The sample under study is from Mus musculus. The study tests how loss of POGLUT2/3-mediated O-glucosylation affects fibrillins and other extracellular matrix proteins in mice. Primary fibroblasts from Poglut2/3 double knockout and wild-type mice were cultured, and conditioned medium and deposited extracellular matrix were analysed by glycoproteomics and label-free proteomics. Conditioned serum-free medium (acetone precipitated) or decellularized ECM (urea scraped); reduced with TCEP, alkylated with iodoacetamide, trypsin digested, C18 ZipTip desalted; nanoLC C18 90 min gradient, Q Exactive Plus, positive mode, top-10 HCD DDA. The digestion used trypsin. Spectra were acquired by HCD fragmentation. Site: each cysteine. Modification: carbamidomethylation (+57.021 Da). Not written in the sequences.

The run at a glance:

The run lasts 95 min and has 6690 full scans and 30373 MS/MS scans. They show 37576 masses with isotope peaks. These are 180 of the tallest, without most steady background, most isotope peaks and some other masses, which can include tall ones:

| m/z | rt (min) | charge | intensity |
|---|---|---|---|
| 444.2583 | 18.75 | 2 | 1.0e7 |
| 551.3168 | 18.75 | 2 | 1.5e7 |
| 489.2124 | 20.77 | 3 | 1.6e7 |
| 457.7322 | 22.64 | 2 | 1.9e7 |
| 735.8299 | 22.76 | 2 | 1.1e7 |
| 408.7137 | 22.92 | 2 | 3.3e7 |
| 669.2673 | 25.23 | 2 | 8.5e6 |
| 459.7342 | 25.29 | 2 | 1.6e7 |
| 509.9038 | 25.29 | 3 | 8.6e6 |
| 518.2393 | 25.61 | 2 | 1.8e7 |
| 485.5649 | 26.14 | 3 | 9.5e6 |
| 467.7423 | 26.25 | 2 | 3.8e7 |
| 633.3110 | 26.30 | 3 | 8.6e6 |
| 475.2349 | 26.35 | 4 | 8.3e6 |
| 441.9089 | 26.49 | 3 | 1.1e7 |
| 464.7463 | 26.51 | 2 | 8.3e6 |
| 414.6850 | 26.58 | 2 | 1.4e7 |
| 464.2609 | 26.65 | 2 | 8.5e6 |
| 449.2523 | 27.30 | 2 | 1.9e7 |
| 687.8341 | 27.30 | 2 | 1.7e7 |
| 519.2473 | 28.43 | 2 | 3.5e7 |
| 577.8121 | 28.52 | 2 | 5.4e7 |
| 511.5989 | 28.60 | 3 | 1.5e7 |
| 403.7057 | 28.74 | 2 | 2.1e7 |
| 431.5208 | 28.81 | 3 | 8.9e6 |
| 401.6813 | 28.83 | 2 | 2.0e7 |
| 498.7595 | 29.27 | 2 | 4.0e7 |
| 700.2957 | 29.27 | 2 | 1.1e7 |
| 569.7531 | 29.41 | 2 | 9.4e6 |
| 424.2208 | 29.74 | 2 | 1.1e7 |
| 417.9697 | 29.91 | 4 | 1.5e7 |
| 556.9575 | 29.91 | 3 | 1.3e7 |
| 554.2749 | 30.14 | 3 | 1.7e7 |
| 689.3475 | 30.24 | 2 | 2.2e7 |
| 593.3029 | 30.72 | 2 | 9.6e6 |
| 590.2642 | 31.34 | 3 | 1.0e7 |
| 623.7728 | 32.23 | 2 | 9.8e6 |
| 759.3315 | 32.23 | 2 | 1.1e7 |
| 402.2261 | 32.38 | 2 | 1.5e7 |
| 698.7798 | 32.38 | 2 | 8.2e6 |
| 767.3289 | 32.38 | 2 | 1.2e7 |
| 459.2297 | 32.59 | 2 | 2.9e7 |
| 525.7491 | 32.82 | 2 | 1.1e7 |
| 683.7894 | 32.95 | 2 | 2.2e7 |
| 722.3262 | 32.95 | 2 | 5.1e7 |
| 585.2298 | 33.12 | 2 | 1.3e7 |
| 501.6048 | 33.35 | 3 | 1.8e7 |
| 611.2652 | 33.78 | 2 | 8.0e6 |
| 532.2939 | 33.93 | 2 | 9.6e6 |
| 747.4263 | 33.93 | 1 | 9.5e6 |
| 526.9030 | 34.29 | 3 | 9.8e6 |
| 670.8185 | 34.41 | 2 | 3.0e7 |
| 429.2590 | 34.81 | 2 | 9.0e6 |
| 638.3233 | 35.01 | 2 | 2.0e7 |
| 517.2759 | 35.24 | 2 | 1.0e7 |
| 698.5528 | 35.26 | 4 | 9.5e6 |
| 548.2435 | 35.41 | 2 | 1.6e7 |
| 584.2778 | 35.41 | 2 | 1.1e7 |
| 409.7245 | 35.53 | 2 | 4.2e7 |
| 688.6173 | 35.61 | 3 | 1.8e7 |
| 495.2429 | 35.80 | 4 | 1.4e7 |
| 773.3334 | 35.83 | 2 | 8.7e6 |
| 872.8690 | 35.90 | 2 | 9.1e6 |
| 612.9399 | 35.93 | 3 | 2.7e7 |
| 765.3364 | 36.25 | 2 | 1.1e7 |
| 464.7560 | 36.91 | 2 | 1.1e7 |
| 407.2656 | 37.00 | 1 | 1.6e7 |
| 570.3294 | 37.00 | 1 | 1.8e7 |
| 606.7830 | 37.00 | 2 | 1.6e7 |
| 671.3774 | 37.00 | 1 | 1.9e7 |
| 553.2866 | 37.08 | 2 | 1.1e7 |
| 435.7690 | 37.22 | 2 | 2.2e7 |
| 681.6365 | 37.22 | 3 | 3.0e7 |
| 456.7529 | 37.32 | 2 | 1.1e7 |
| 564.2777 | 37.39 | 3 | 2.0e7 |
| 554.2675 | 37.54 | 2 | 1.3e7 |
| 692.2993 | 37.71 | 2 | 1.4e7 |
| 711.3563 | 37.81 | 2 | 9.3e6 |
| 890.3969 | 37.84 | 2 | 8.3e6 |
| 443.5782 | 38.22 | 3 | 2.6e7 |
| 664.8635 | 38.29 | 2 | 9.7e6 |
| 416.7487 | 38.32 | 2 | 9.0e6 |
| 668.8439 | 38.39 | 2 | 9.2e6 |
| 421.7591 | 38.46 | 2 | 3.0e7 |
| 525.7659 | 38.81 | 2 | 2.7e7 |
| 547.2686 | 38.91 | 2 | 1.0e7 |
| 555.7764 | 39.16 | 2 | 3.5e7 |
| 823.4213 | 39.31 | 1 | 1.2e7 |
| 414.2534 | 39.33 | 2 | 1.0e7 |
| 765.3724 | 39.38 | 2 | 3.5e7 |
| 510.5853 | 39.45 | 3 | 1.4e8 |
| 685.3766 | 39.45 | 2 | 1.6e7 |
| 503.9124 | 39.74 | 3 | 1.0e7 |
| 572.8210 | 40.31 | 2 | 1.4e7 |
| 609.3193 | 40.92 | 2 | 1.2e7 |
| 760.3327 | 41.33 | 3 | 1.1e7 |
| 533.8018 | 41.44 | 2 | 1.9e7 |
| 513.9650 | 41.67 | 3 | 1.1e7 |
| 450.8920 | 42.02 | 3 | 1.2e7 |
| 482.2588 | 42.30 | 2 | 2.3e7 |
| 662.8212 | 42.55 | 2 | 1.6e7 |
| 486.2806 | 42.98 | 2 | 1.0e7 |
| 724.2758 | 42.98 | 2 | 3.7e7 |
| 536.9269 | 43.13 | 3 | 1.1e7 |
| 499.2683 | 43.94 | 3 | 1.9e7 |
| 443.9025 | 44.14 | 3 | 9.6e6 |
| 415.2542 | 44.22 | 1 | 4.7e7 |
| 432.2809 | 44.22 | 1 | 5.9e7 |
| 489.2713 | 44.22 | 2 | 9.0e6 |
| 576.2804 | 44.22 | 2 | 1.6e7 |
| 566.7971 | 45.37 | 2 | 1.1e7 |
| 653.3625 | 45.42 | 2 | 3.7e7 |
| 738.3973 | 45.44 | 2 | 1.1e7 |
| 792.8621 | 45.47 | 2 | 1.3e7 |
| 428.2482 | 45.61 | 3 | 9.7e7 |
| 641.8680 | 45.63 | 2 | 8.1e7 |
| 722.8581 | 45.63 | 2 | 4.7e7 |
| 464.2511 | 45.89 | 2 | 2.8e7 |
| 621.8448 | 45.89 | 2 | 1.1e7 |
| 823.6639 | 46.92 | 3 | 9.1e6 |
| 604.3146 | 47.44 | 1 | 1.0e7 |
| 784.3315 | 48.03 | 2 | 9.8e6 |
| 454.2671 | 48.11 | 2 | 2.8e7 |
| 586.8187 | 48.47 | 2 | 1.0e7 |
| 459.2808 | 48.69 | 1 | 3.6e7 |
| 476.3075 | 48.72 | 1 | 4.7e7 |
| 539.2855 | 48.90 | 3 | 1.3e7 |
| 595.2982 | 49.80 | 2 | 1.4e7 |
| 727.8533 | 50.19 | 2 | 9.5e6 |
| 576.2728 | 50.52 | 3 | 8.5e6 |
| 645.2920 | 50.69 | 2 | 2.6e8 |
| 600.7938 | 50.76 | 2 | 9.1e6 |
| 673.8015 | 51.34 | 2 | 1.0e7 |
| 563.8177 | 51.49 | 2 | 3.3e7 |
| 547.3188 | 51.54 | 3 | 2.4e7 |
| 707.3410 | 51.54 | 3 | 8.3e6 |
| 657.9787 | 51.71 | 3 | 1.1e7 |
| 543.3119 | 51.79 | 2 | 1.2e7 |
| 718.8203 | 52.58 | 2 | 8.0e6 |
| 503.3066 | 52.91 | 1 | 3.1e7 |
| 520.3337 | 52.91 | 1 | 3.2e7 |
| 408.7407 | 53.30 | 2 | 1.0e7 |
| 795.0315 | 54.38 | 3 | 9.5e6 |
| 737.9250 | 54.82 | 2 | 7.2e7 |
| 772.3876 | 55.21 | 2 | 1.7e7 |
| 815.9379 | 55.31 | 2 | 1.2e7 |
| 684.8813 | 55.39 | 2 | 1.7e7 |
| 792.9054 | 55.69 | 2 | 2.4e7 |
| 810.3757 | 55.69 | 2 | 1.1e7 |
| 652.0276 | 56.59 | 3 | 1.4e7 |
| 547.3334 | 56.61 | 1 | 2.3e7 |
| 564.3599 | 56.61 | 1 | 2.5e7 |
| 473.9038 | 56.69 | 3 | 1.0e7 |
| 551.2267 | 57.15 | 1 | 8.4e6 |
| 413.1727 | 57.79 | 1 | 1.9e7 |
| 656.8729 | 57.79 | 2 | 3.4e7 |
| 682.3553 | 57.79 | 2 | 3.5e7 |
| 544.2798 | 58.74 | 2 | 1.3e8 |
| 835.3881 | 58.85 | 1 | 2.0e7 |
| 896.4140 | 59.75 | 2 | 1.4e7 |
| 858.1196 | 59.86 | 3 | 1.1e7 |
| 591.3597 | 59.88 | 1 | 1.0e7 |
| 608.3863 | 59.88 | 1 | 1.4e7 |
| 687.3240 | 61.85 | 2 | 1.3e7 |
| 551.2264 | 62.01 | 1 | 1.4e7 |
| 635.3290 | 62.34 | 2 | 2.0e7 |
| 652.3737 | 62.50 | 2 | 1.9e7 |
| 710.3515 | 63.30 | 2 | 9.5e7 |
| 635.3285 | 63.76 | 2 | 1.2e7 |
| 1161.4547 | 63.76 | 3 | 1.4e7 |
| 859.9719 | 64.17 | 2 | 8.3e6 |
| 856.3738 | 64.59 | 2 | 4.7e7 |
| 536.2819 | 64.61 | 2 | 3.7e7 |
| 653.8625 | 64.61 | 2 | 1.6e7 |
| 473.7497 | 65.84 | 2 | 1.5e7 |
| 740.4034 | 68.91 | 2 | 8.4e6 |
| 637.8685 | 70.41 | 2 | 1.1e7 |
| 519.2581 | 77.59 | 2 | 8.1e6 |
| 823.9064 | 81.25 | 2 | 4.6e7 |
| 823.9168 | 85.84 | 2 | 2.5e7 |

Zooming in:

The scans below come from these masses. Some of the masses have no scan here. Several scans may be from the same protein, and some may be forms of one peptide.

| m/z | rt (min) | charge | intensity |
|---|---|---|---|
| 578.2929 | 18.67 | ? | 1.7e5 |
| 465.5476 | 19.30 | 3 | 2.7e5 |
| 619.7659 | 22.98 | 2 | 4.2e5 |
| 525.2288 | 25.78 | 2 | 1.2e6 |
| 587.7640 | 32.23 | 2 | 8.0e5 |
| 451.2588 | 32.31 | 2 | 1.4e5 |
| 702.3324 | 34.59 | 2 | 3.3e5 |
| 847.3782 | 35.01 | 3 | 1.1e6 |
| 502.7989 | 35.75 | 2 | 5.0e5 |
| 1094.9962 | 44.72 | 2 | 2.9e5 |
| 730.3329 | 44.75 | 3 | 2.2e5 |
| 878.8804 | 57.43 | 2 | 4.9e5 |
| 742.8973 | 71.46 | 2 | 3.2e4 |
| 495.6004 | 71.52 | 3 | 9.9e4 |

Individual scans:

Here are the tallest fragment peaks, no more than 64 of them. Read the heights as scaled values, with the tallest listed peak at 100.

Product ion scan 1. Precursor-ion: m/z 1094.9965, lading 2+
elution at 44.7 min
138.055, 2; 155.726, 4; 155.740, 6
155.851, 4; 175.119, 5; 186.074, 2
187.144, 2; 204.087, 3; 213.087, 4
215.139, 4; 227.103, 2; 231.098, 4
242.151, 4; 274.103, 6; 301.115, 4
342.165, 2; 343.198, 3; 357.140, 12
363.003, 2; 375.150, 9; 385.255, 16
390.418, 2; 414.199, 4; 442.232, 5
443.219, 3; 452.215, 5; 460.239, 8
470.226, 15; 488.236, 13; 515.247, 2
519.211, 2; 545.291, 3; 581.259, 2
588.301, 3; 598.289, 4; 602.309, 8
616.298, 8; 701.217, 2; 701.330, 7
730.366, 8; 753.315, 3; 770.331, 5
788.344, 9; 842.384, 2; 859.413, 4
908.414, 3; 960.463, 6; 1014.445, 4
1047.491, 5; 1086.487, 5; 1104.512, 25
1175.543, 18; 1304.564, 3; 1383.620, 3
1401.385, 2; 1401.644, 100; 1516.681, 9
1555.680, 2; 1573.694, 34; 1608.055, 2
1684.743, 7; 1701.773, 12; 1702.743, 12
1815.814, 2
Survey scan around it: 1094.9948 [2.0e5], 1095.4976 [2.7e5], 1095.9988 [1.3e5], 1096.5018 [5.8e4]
Candidate sequences:
- SGETLQGDPEAGSTEQGCPLR (confident, 99%)
What each peak is:
y1 175.119
y3 385.255
y4 545.291
y5 602.309
y6 730.366
y7 859.413
y8 960.463
y9 1047.491
y10 1104.512
y11 1175.543
y12 1304.564
y13 1401.644
y13^2 701.330
y14 1516.681
y15 1573.694
y16 1701.773
b3 274.103
b4 375.150
b5 488.236
b6 616.298
b8 788.344
b10 1014.445
y7-NH3 842.384
y13-H2O 1383.620
y15-H2O 1555.680
y16-NH3 1684.743
b4-H2O 357.140
b5-H2O 470.226
b6-H2O 598.289
b8-H2O 770.331
a5 460.239
a6 588.301
p-NH3^2 1086.487
int TL-CO 187.144
int DP 213.087
int TL 215.139
int PE 227.103
int ET 231.098
int LQ 242.151
int QGD 301.115
int TLQ 343.198
int LQGD 414.199

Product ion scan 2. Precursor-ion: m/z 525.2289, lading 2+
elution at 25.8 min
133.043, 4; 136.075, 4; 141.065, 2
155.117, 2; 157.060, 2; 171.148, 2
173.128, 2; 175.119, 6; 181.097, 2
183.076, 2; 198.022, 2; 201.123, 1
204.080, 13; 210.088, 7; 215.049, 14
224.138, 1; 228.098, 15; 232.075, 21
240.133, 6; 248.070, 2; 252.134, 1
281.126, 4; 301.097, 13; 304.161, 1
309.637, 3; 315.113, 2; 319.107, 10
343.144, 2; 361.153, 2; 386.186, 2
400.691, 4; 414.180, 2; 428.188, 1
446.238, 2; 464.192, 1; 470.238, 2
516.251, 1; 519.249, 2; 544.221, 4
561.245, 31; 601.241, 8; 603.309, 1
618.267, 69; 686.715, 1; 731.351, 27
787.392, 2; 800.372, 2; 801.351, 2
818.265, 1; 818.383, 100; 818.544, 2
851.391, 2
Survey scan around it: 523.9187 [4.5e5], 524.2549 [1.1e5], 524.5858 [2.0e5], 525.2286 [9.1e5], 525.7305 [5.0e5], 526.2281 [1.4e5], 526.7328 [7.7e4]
Candidate sequences:
- ACSLGPCER (confident, 99%)
What each peak is:
y1 175.119
y2 304.161
y3 464.192
y4 561.245
y4^2 281.126
y5 618.267
y5^2 309.637
y6 731.351
y7 818.383
b2 232.075
b3 319.107
y4-NH3 544.221
y5-NH3 601.241
y7-H2O 800.372
y7-NH3 801.351
y7-H2O^2 400.691
b3-H2O 301.097
b4-H2O 414.180
a2 204.080
int SL-CO 173.128
int SL 201.123
int CS 248.070
int GPC 315.113
int CSL-H2O 343.144
int CSL 361.153
C(cam) immonium 133.043

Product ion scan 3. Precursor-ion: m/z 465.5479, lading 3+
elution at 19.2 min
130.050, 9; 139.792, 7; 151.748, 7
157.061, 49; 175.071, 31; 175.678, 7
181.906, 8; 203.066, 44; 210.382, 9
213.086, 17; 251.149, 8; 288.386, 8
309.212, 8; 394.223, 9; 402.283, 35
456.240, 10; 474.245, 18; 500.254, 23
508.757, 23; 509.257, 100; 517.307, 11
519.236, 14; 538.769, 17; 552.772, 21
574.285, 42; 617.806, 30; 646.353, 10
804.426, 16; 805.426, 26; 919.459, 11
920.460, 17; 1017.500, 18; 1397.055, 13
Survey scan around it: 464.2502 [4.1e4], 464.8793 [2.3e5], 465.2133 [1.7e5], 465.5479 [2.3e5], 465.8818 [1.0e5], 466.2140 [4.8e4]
Candidate sequences:
- CSAECGTGIQRR (fairly confident, 90%)
What each peak is:
y7^2 394.223
y8^2 474.245
y9^2 538.769
y10^2 574.285
y11^2 617.806

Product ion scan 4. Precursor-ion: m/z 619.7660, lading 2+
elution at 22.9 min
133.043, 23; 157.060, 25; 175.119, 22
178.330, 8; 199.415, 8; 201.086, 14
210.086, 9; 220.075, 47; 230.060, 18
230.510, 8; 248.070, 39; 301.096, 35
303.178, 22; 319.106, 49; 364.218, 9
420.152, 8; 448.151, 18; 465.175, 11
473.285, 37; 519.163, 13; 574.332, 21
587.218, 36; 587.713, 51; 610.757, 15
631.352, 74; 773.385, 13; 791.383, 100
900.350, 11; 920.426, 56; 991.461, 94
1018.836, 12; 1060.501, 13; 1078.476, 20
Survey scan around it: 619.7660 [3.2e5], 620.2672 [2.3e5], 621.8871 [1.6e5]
Candidate sequences:
- CSAECGTGIQR (confident, 99%)
What each peak is:
y1 175.119
y2 303.178
y4 473.285
y5 574.332
y6 631.352
y7 791.383
y8 920.426
y9 991.461
b2 248.070
b3 319.106
b4 448.151
b2-H2O 230.060
b3-H2O 301.096
a1 133.043
a2 220.075
a4 420.152
p-H2O^2 610.757
int AE 201.086

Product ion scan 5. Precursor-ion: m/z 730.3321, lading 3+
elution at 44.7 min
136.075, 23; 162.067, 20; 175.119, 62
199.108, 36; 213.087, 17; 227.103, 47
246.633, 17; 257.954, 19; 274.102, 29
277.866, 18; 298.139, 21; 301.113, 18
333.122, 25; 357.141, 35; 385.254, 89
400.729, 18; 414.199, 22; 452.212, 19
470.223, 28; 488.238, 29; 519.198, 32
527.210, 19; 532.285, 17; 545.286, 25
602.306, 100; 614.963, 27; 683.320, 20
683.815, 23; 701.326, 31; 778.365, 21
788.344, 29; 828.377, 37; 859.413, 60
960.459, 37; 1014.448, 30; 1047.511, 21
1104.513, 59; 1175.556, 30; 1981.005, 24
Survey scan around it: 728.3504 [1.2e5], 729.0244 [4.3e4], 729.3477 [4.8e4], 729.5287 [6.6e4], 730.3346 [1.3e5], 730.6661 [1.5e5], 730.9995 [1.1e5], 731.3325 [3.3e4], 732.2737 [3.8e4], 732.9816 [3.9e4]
Same neutral mass as scan 1, at another charge and at about the same time. Shared peaks include that scan's y3, y4, y5, y7, y8, y10, y11 and y13^2.
Candidate sequences:
- SGETLQGDPEAGSTEQGCPLR (confident, 99%)
What each peak is:
y1 175.119
y3 385.254
y4 545.286
y5 602.306
y7 859.413
y8 960.459
y10 1104.513
y11 1175.556
y13^2 701.326
b3 274.102
b5 488.238
b8 788.344
b10 1014.448
b4-H2O 357.141
b5-H2O 470.223
int PE-CO 199.108
int DP 213.087
int PE 227.103
int PEA 298.139
int QGD 301.113
int LQGD 414.199

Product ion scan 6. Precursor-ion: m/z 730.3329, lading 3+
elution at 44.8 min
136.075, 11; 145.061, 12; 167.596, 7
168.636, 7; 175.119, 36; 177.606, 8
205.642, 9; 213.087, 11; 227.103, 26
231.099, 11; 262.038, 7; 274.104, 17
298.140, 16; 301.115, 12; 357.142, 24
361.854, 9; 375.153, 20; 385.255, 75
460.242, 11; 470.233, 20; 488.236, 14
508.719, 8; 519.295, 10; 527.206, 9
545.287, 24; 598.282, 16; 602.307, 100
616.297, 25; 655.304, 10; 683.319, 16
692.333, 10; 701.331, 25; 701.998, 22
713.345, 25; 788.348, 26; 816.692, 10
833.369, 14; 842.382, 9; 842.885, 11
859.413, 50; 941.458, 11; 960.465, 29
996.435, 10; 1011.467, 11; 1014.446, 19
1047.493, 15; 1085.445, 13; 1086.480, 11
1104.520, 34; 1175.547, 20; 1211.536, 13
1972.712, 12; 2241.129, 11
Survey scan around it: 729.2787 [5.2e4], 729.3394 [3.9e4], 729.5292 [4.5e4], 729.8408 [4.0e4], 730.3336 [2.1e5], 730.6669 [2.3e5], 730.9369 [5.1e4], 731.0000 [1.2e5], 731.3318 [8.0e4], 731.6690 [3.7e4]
The same neutral mass as scan 1, in a different charge state and at about the same time. The peaks in common include that scan's y4, y5, y7, y8, y9, y10, y11 and y13^2.
Candidate sequences:
- SGETLQGDPEAGSTEQGCPLR (confident, 99%)
What each peak is:
y1 175.119
y3 385.255
y4 545.287
y5 602.307
y7 859.413
y8 960.465
y9 1047.493
y10 1104.520
y11 1175.547
y13^2 701.331
b2 145.061
b3 274.104
b4 375.153
b5 488.236
b6 616.297
b8 788.348
b10 1014.446
y6-NH3 713.345
y7-NH3 842.382
y10-H2O 1086.480
y13-H2O^2 692.333
b4-H2O 357.142
b5-H2O 470.233
b6-H2O 598.282
b7-H2O 655.304
b10-H2O 996.435
b13-H2O 1211.536
a5 460.242
int DP 213.087
int PE 227.103
int ET 231.099
int PEA 298.140
int QGD 301.115

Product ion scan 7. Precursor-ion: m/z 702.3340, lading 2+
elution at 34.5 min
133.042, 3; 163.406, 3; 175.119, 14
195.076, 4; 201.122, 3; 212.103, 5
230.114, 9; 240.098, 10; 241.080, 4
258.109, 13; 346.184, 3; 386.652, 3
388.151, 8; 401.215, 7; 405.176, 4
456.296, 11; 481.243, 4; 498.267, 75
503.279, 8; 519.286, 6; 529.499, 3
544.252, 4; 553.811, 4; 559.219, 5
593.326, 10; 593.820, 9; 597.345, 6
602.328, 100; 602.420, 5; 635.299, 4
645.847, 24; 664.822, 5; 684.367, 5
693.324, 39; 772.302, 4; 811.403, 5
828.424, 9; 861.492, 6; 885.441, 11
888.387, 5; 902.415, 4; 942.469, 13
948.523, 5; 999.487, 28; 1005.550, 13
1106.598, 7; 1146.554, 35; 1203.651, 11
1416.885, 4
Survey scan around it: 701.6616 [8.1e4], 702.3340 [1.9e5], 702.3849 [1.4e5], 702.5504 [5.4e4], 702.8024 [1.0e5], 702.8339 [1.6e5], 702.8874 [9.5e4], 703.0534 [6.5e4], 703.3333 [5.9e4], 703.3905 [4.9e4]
Candidate sequences:
- QEFGGGGSSVPPER (confident, 99%)
What each peak is:
y1 175.119
y3 401.215
y4 498.267
y6 684.367
y8 828.424
y9 885.441
y10 942.469
y11 999.487
y12 1146.554
b2 258.109
b3 405.176
y4-NH3 481.243
y8-NH3 811.403
b2-H2O 240.098
b2-NH3 241.080
b3-NH3 388.151
b6-NH3 559.219
b10-H2O 888.387
a2 230.114
p-H2O^2 693.324

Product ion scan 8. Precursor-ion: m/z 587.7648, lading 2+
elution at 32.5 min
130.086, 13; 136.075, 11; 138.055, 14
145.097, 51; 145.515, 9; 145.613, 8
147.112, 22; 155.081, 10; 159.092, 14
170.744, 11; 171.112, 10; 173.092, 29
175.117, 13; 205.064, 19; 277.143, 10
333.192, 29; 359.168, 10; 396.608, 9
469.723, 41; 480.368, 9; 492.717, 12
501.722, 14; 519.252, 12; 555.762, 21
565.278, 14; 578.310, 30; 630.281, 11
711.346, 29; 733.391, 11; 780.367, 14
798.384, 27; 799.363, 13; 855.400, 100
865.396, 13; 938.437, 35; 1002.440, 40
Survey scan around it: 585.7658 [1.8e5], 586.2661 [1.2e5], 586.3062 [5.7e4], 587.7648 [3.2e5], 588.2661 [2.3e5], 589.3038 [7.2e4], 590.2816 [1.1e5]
Candidate sequences:
- TAM[Oxidation]GSSAGYWK (confident, 99%)
What each peak is:
y1 147.112
y2 333.192
y6 711.346
y7 798.384
y8 855.400
y9 1002.440
y9^2 501.722
b2 173.092
y1-NH3 130.086
y7-H2O 780.367
y9-CH4SO 938.437
y9-CH4SO^2 469.723
y9-H2O^2 492.717
b2-H2O 155.081
a2 145.097
p-CH4SO^2 555.762
int M[Oxidation]G 205.064
Y immonium 136.075
W immonium 159.092

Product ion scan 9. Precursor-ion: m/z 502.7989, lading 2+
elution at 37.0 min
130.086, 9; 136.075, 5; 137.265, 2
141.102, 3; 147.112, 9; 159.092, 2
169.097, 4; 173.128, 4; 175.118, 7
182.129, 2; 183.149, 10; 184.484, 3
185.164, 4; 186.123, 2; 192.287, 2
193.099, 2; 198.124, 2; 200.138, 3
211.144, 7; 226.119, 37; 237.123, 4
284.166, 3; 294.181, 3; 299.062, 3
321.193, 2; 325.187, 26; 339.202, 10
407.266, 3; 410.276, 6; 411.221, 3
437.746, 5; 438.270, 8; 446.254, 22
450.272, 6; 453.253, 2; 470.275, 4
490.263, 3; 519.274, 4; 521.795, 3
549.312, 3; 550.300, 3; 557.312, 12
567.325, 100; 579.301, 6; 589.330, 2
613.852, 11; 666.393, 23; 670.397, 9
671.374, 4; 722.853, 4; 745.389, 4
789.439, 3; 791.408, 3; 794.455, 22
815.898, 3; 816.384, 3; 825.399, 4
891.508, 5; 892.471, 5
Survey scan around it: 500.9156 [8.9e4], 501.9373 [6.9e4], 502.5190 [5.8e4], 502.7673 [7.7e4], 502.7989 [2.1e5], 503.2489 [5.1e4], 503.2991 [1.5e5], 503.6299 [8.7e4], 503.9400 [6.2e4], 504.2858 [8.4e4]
Candidate sequences:
- IPQVPPPTR (confident, 99%)
What each peak is:
y1 175.118
y4 470.275
y5 567.325
y5^2 284.166
y6 666.393
y7 794.455
y8 891.508
y8^2 446.254
b2 211.144
b3 339.202
b4 438.270
y4-NH3 453.253
y5-H2O 549.312
y5-NH3 550.300
y6-NH3^2 325.187
y8-NH3^2 437.746
b3-H2O 321.193
a2 183.149
a4 410.276
int PQ-CO 198.124
int PQ 226.119
int VPP 294.181

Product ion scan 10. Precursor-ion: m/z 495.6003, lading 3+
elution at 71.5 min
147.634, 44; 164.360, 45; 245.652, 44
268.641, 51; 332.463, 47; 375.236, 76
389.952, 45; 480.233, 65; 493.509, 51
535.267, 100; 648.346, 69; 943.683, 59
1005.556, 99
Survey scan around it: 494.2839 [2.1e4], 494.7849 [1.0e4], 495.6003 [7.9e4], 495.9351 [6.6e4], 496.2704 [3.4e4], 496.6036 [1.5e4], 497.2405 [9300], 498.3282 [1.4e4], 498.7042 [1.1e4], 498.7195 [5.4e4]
Candidate sequences:
- GVWHPIFLCISR (fairly confident, 90%)
What each peak is:
y3 375.236
y4 535.267
y5 648.346
y8 1005.556
b4 480.233

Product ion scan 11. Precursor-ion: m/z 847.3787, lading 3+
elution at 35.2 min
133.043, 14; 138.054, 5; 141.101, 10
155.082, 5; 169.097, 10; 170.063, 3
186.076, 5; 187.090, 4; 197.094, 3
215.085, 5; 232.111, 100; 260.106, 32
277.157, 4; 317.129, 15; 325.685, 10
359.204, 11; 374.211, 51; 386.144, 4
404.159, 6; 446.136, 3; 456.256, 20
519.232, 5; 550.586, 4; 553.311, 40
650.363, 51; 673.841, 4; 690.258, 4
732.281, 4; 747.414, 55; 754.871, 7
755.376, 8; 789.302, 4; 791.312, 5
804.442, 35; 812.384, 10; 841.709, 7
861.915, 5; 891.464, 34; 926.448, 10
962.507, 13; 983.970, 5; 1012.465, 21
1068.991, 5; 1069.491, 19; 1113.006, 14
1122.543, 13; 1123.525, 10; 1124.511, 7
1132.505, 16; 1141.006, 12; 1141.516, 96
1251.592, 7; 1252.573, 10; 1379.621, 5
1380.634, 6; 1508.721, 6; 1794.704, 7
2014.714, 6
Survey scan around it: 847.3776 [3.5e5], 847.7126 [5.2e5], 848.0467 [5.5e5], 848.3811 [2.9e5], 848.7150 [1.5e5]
Candidate sequences:
- CVGSNGDEVDKQECASGPPPPPSR (confident, 99%)
What each peak is:
y3 359.204
y4 456.256
y5 553.311
y5^2 277.157
y6 650.363
y6^2 325.685
y7 747.414
y7^2 374.211
y8 804.442
y9 891.464
y10 962.507
y11 1122.543
y12 1251.592
y13 1379.621
y20^2 1068.991
y22^2 1141.006
b2 260.106
b3 317.129
b4 404.159
b7 690.258
y22-NH3^2 1132.505
b4-H2O 386.144
a1 133.043
a2 232.111
p-NH3^3 841.709
int GP 155.082
y13+i 1380.634

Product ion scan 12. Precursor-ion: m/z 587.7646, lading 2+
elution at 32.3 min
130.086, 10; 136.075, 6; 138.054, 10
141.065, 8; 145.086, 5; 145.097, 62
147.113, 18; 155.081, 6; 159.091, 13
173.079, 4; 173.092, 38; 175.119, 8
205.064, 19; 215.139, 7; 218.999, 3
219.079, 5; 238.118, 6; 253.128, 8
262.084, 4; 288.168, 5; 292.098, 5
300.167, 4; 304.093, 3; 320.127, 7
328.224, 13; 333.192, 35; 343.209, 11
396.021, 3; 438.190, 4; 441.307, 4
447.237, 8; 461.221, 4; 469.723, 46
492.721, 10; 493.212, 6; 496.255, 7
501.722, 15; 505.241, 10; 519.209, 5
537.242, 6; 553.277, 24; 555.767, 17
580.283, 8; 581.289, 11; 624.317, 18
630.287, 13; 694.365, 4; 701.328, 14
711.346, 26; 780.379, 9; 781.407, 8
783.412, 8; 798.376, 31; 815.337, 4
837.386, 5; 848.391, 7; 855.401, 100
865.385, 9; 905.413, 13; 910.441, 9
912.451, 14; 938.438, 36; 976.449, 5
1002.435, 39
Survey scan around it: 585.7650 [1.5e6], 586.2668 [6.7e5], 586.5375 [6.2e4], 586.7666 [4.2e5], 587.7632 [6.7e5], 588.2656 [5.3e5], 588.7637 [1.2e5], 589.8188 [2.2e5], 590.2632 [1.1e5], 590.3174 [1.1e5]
Same precursor as scan 8 and at about the same time. The peaks in common include scan 8's b2, y1, y2, y6, y7, y8, y9 and y9^2.
Candidate sequences:
- TAM[Oxidation]GSSAGYWK (confident, 99%)
What each peak is:
y1 147.113
y2 333.192
y3 496.255
y4 553.277
y5 624.317
y6 711.346
y7 798.376
y8 855.401
y9 1002.435
y9^2 501.722
y10^2 537.242
b2 173.092
b3 320.127
y1-NH3 130.086
y8-H2O 837.386
y9-CH4SO 938.438
y9-CH4SO^2 469.723
y9-H2O^2 492.721
y9-NH3^2 493.212
y10-CH4SO^2 505.241
b2-H2O 155.081
a2 145.097
p-CH4SO^2 555.767
int M[Oxidation]G 205.064
int AM[Oxidation] 219.079
int M[Oxidation]GS 292.098
Y immonium 136.075
W immonium 159.091

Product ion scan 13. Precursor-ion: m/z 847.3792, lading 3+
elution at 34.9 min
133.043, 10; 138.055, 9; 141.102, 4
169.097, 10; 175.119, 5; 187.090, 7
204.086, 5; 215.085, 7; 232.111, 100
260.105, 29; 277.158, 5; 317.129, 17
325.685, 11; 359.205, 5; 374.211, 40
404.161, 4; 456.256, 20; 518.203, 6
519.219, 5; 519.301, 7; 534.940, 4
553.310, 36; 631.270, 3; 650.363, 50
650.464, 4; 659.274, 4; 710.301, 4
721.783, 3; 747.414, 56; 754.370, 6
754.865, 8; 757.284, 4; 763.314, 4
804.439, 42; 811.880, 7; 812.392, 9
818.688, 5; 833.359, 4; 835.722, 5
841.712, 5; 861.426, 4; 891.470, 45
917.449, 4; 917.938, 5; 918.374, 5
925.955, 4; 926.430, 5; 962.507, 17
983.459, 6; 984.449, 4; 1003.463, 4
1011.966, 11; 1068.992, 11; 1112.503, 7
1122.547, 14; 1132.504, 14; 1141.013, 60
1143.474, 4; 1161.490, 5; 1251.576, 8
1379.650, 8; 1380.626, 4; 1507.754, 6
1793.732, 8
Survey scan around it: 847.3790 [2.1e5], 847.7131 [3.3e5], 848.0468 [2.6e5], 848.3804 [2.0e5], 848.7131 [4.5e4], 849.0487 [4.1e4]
The same precursor as scan 11 and at about the same time. Recurring here: that scan's y8, y9, y10, y11, y12, y13, y20^2 and y22^2.
Candidate sequences:
- CVGSNGDEVDKQECASGPPPPPSR (confident, 99%)
What each peak is:
y1 175.119
y3 359.205
y4 456.256
y5 553.310
y5^2 277.158
y6 650.363
y6^2 325.685
y7 747.414
y7^2 374.211
y8 804.439
y9 891.470
y10 962.507
y11 1122.547
y12 1251.576
y13 1379.650
y14 1507.754
y14^2 754.370
y15^2 811.880
y16^2 861.426
y18^2 983.459
y19^2 1011.966
y20^2 1068.992
y21^2 1112.503
y22^2 1141.013
b2 260.105
b3 317.129
b4 404.161
b5 518.203
b9 918.374
b11 1161.490
b17 1793.732
y19-NH3^2 1003.463
y22-NH3^2 1132.504
b11-H2O 1143.474
a1 133.043
a2 232.111
p-NH3^3 841.712
y14^2+i 754.865

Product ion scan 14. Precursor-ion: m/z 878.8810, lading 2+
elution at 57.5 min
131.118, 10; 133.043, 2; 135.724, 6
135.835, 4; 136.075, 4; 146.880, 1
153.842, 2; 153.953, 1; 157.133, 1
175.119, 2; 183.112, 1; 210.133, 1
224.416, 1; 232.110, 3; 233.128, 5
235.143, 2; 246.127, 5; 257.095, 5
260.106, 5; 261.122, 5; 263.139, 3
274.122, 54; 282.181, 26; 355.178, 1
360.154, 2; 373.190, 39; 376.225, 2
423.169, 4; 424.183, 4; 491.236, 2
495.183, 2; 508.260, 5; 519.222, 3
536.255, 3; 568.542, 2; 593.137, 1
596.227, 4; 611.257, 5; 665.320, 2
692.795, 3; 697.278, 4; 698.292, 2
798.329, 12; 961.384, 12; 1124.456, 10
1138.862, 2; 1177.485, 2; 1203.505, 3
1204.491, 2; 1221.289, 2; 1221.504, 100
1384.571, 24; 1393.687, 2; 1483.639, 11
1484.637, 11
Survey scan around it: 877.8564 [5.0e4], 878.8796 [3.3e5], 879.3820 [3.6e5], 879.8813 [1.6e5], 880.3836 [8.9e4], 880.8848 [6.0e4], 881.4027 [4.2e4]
Candidate sequences:
- LCVYPYYTTTCCR (confident, 99%)
What each peak is:
y1 175.119
y3 495.183
y4 596.227
y5 697.278
y6 798.329
y7 961.384
y8 1124.456
y9 1221.504
y9^2 611.257
y10 1384.571
y10^2 692.795
y11 1483.639
b2 274.122
b3 373.190
b4 536.255
y9-H2O 1203.505
y9-NH3 1204.491
b3-H2O 355.178
a2 246.127
a4 508.260
int CV-CO 232.110
int YP-CO 233.128
int VY-CO 235.143
int CV 260.106
int YP 261.122
int VY 263.139
int CVY 423.169
C(cam) immonium 133.043
Y immonium 136.075
y11+i 1484.637

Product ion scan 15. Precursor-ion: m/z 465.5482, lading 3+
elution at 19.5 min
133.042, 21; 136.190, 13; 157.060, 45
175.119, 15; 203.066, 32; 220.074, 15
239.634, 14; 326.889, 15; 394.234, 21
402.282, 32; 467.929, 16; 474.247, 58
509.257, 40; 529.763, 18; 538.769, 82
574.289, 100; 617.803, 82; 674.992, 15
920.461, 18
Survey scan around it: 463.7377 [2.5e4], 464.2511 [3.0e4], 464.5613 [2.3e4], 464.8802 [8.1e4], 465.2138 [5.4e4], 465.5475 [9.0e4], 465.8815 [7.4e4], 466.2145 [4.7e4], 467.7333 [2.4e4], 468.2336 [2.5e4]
The same precursor as scan 3 and at about the same time. Recurring here: that scan's y8^2, y9^2, y10^2 and y11^2.
Candidate sequences:
- CSAECGTGIQRR (confident, 99%)
What each peak is:
y1 175.119
y7^2 394.234
y8^2 474.247
y9^2 538.769
y10^2 574.289
y11^2 617.803
y9-H2O^2 529.763
a1 133.042
a2 220.074

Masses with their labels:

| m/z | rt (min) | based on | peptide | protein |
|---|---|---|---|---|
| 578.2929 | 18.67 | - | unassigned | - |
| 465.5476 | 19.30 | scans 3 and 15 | CSAECGTGIQRR | Adamtsl4 |
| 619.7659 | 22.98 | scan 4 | CSAECGTGIQR | Adamtsl4 |
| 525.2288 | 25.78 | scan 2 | ACSLGPCER | Adamtsl4 |
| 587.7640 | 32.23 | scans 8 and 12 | TAM[Oxidation]GSSAGYWK | Adamtsl4 |
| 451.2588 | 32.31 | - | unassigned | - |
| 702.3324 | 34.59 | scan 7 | QEFGGGGSSVPPER | Adamtsl4 |
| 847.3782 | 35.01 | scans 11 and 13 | CVGSNGDEVDKQECASGPPPPPSR | Adamtsl4 |
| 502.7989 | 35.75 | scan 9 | IPQVPPPTR | Adamtsl4 |
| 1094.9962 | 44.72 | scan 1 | SGETLQGDPEAGSTEQGCPLR | Adamtsl4 |
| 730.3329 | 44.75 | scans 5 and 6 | SGETLQGDPEAGSTEQGCPLR | Adamtsl4 |
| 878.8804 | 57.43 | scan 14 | LCVYPYYTTTCCR | Adamtsl4 |
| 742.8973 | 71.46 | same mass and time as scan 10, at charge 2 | GVWHPIFLCISR | Adamtsl4 |
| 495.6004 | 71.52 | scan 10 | GVWHPIFLCISR | Adamtsl4 |

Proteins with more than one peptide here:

- Scans 1, 2, 3, 4, 5, 6, 7, 8, 9, 10, 11, 12, 13, 14 and 15: 10 peptides of ADAMTS-like protein 4 (Adamtsl4, Q80T21). These scans cover residues 612-620, 623-633, 647-658, 716-729, 774-797, 818-829, 836-856, 864-872 and 1010-1022 of its 1036 residues.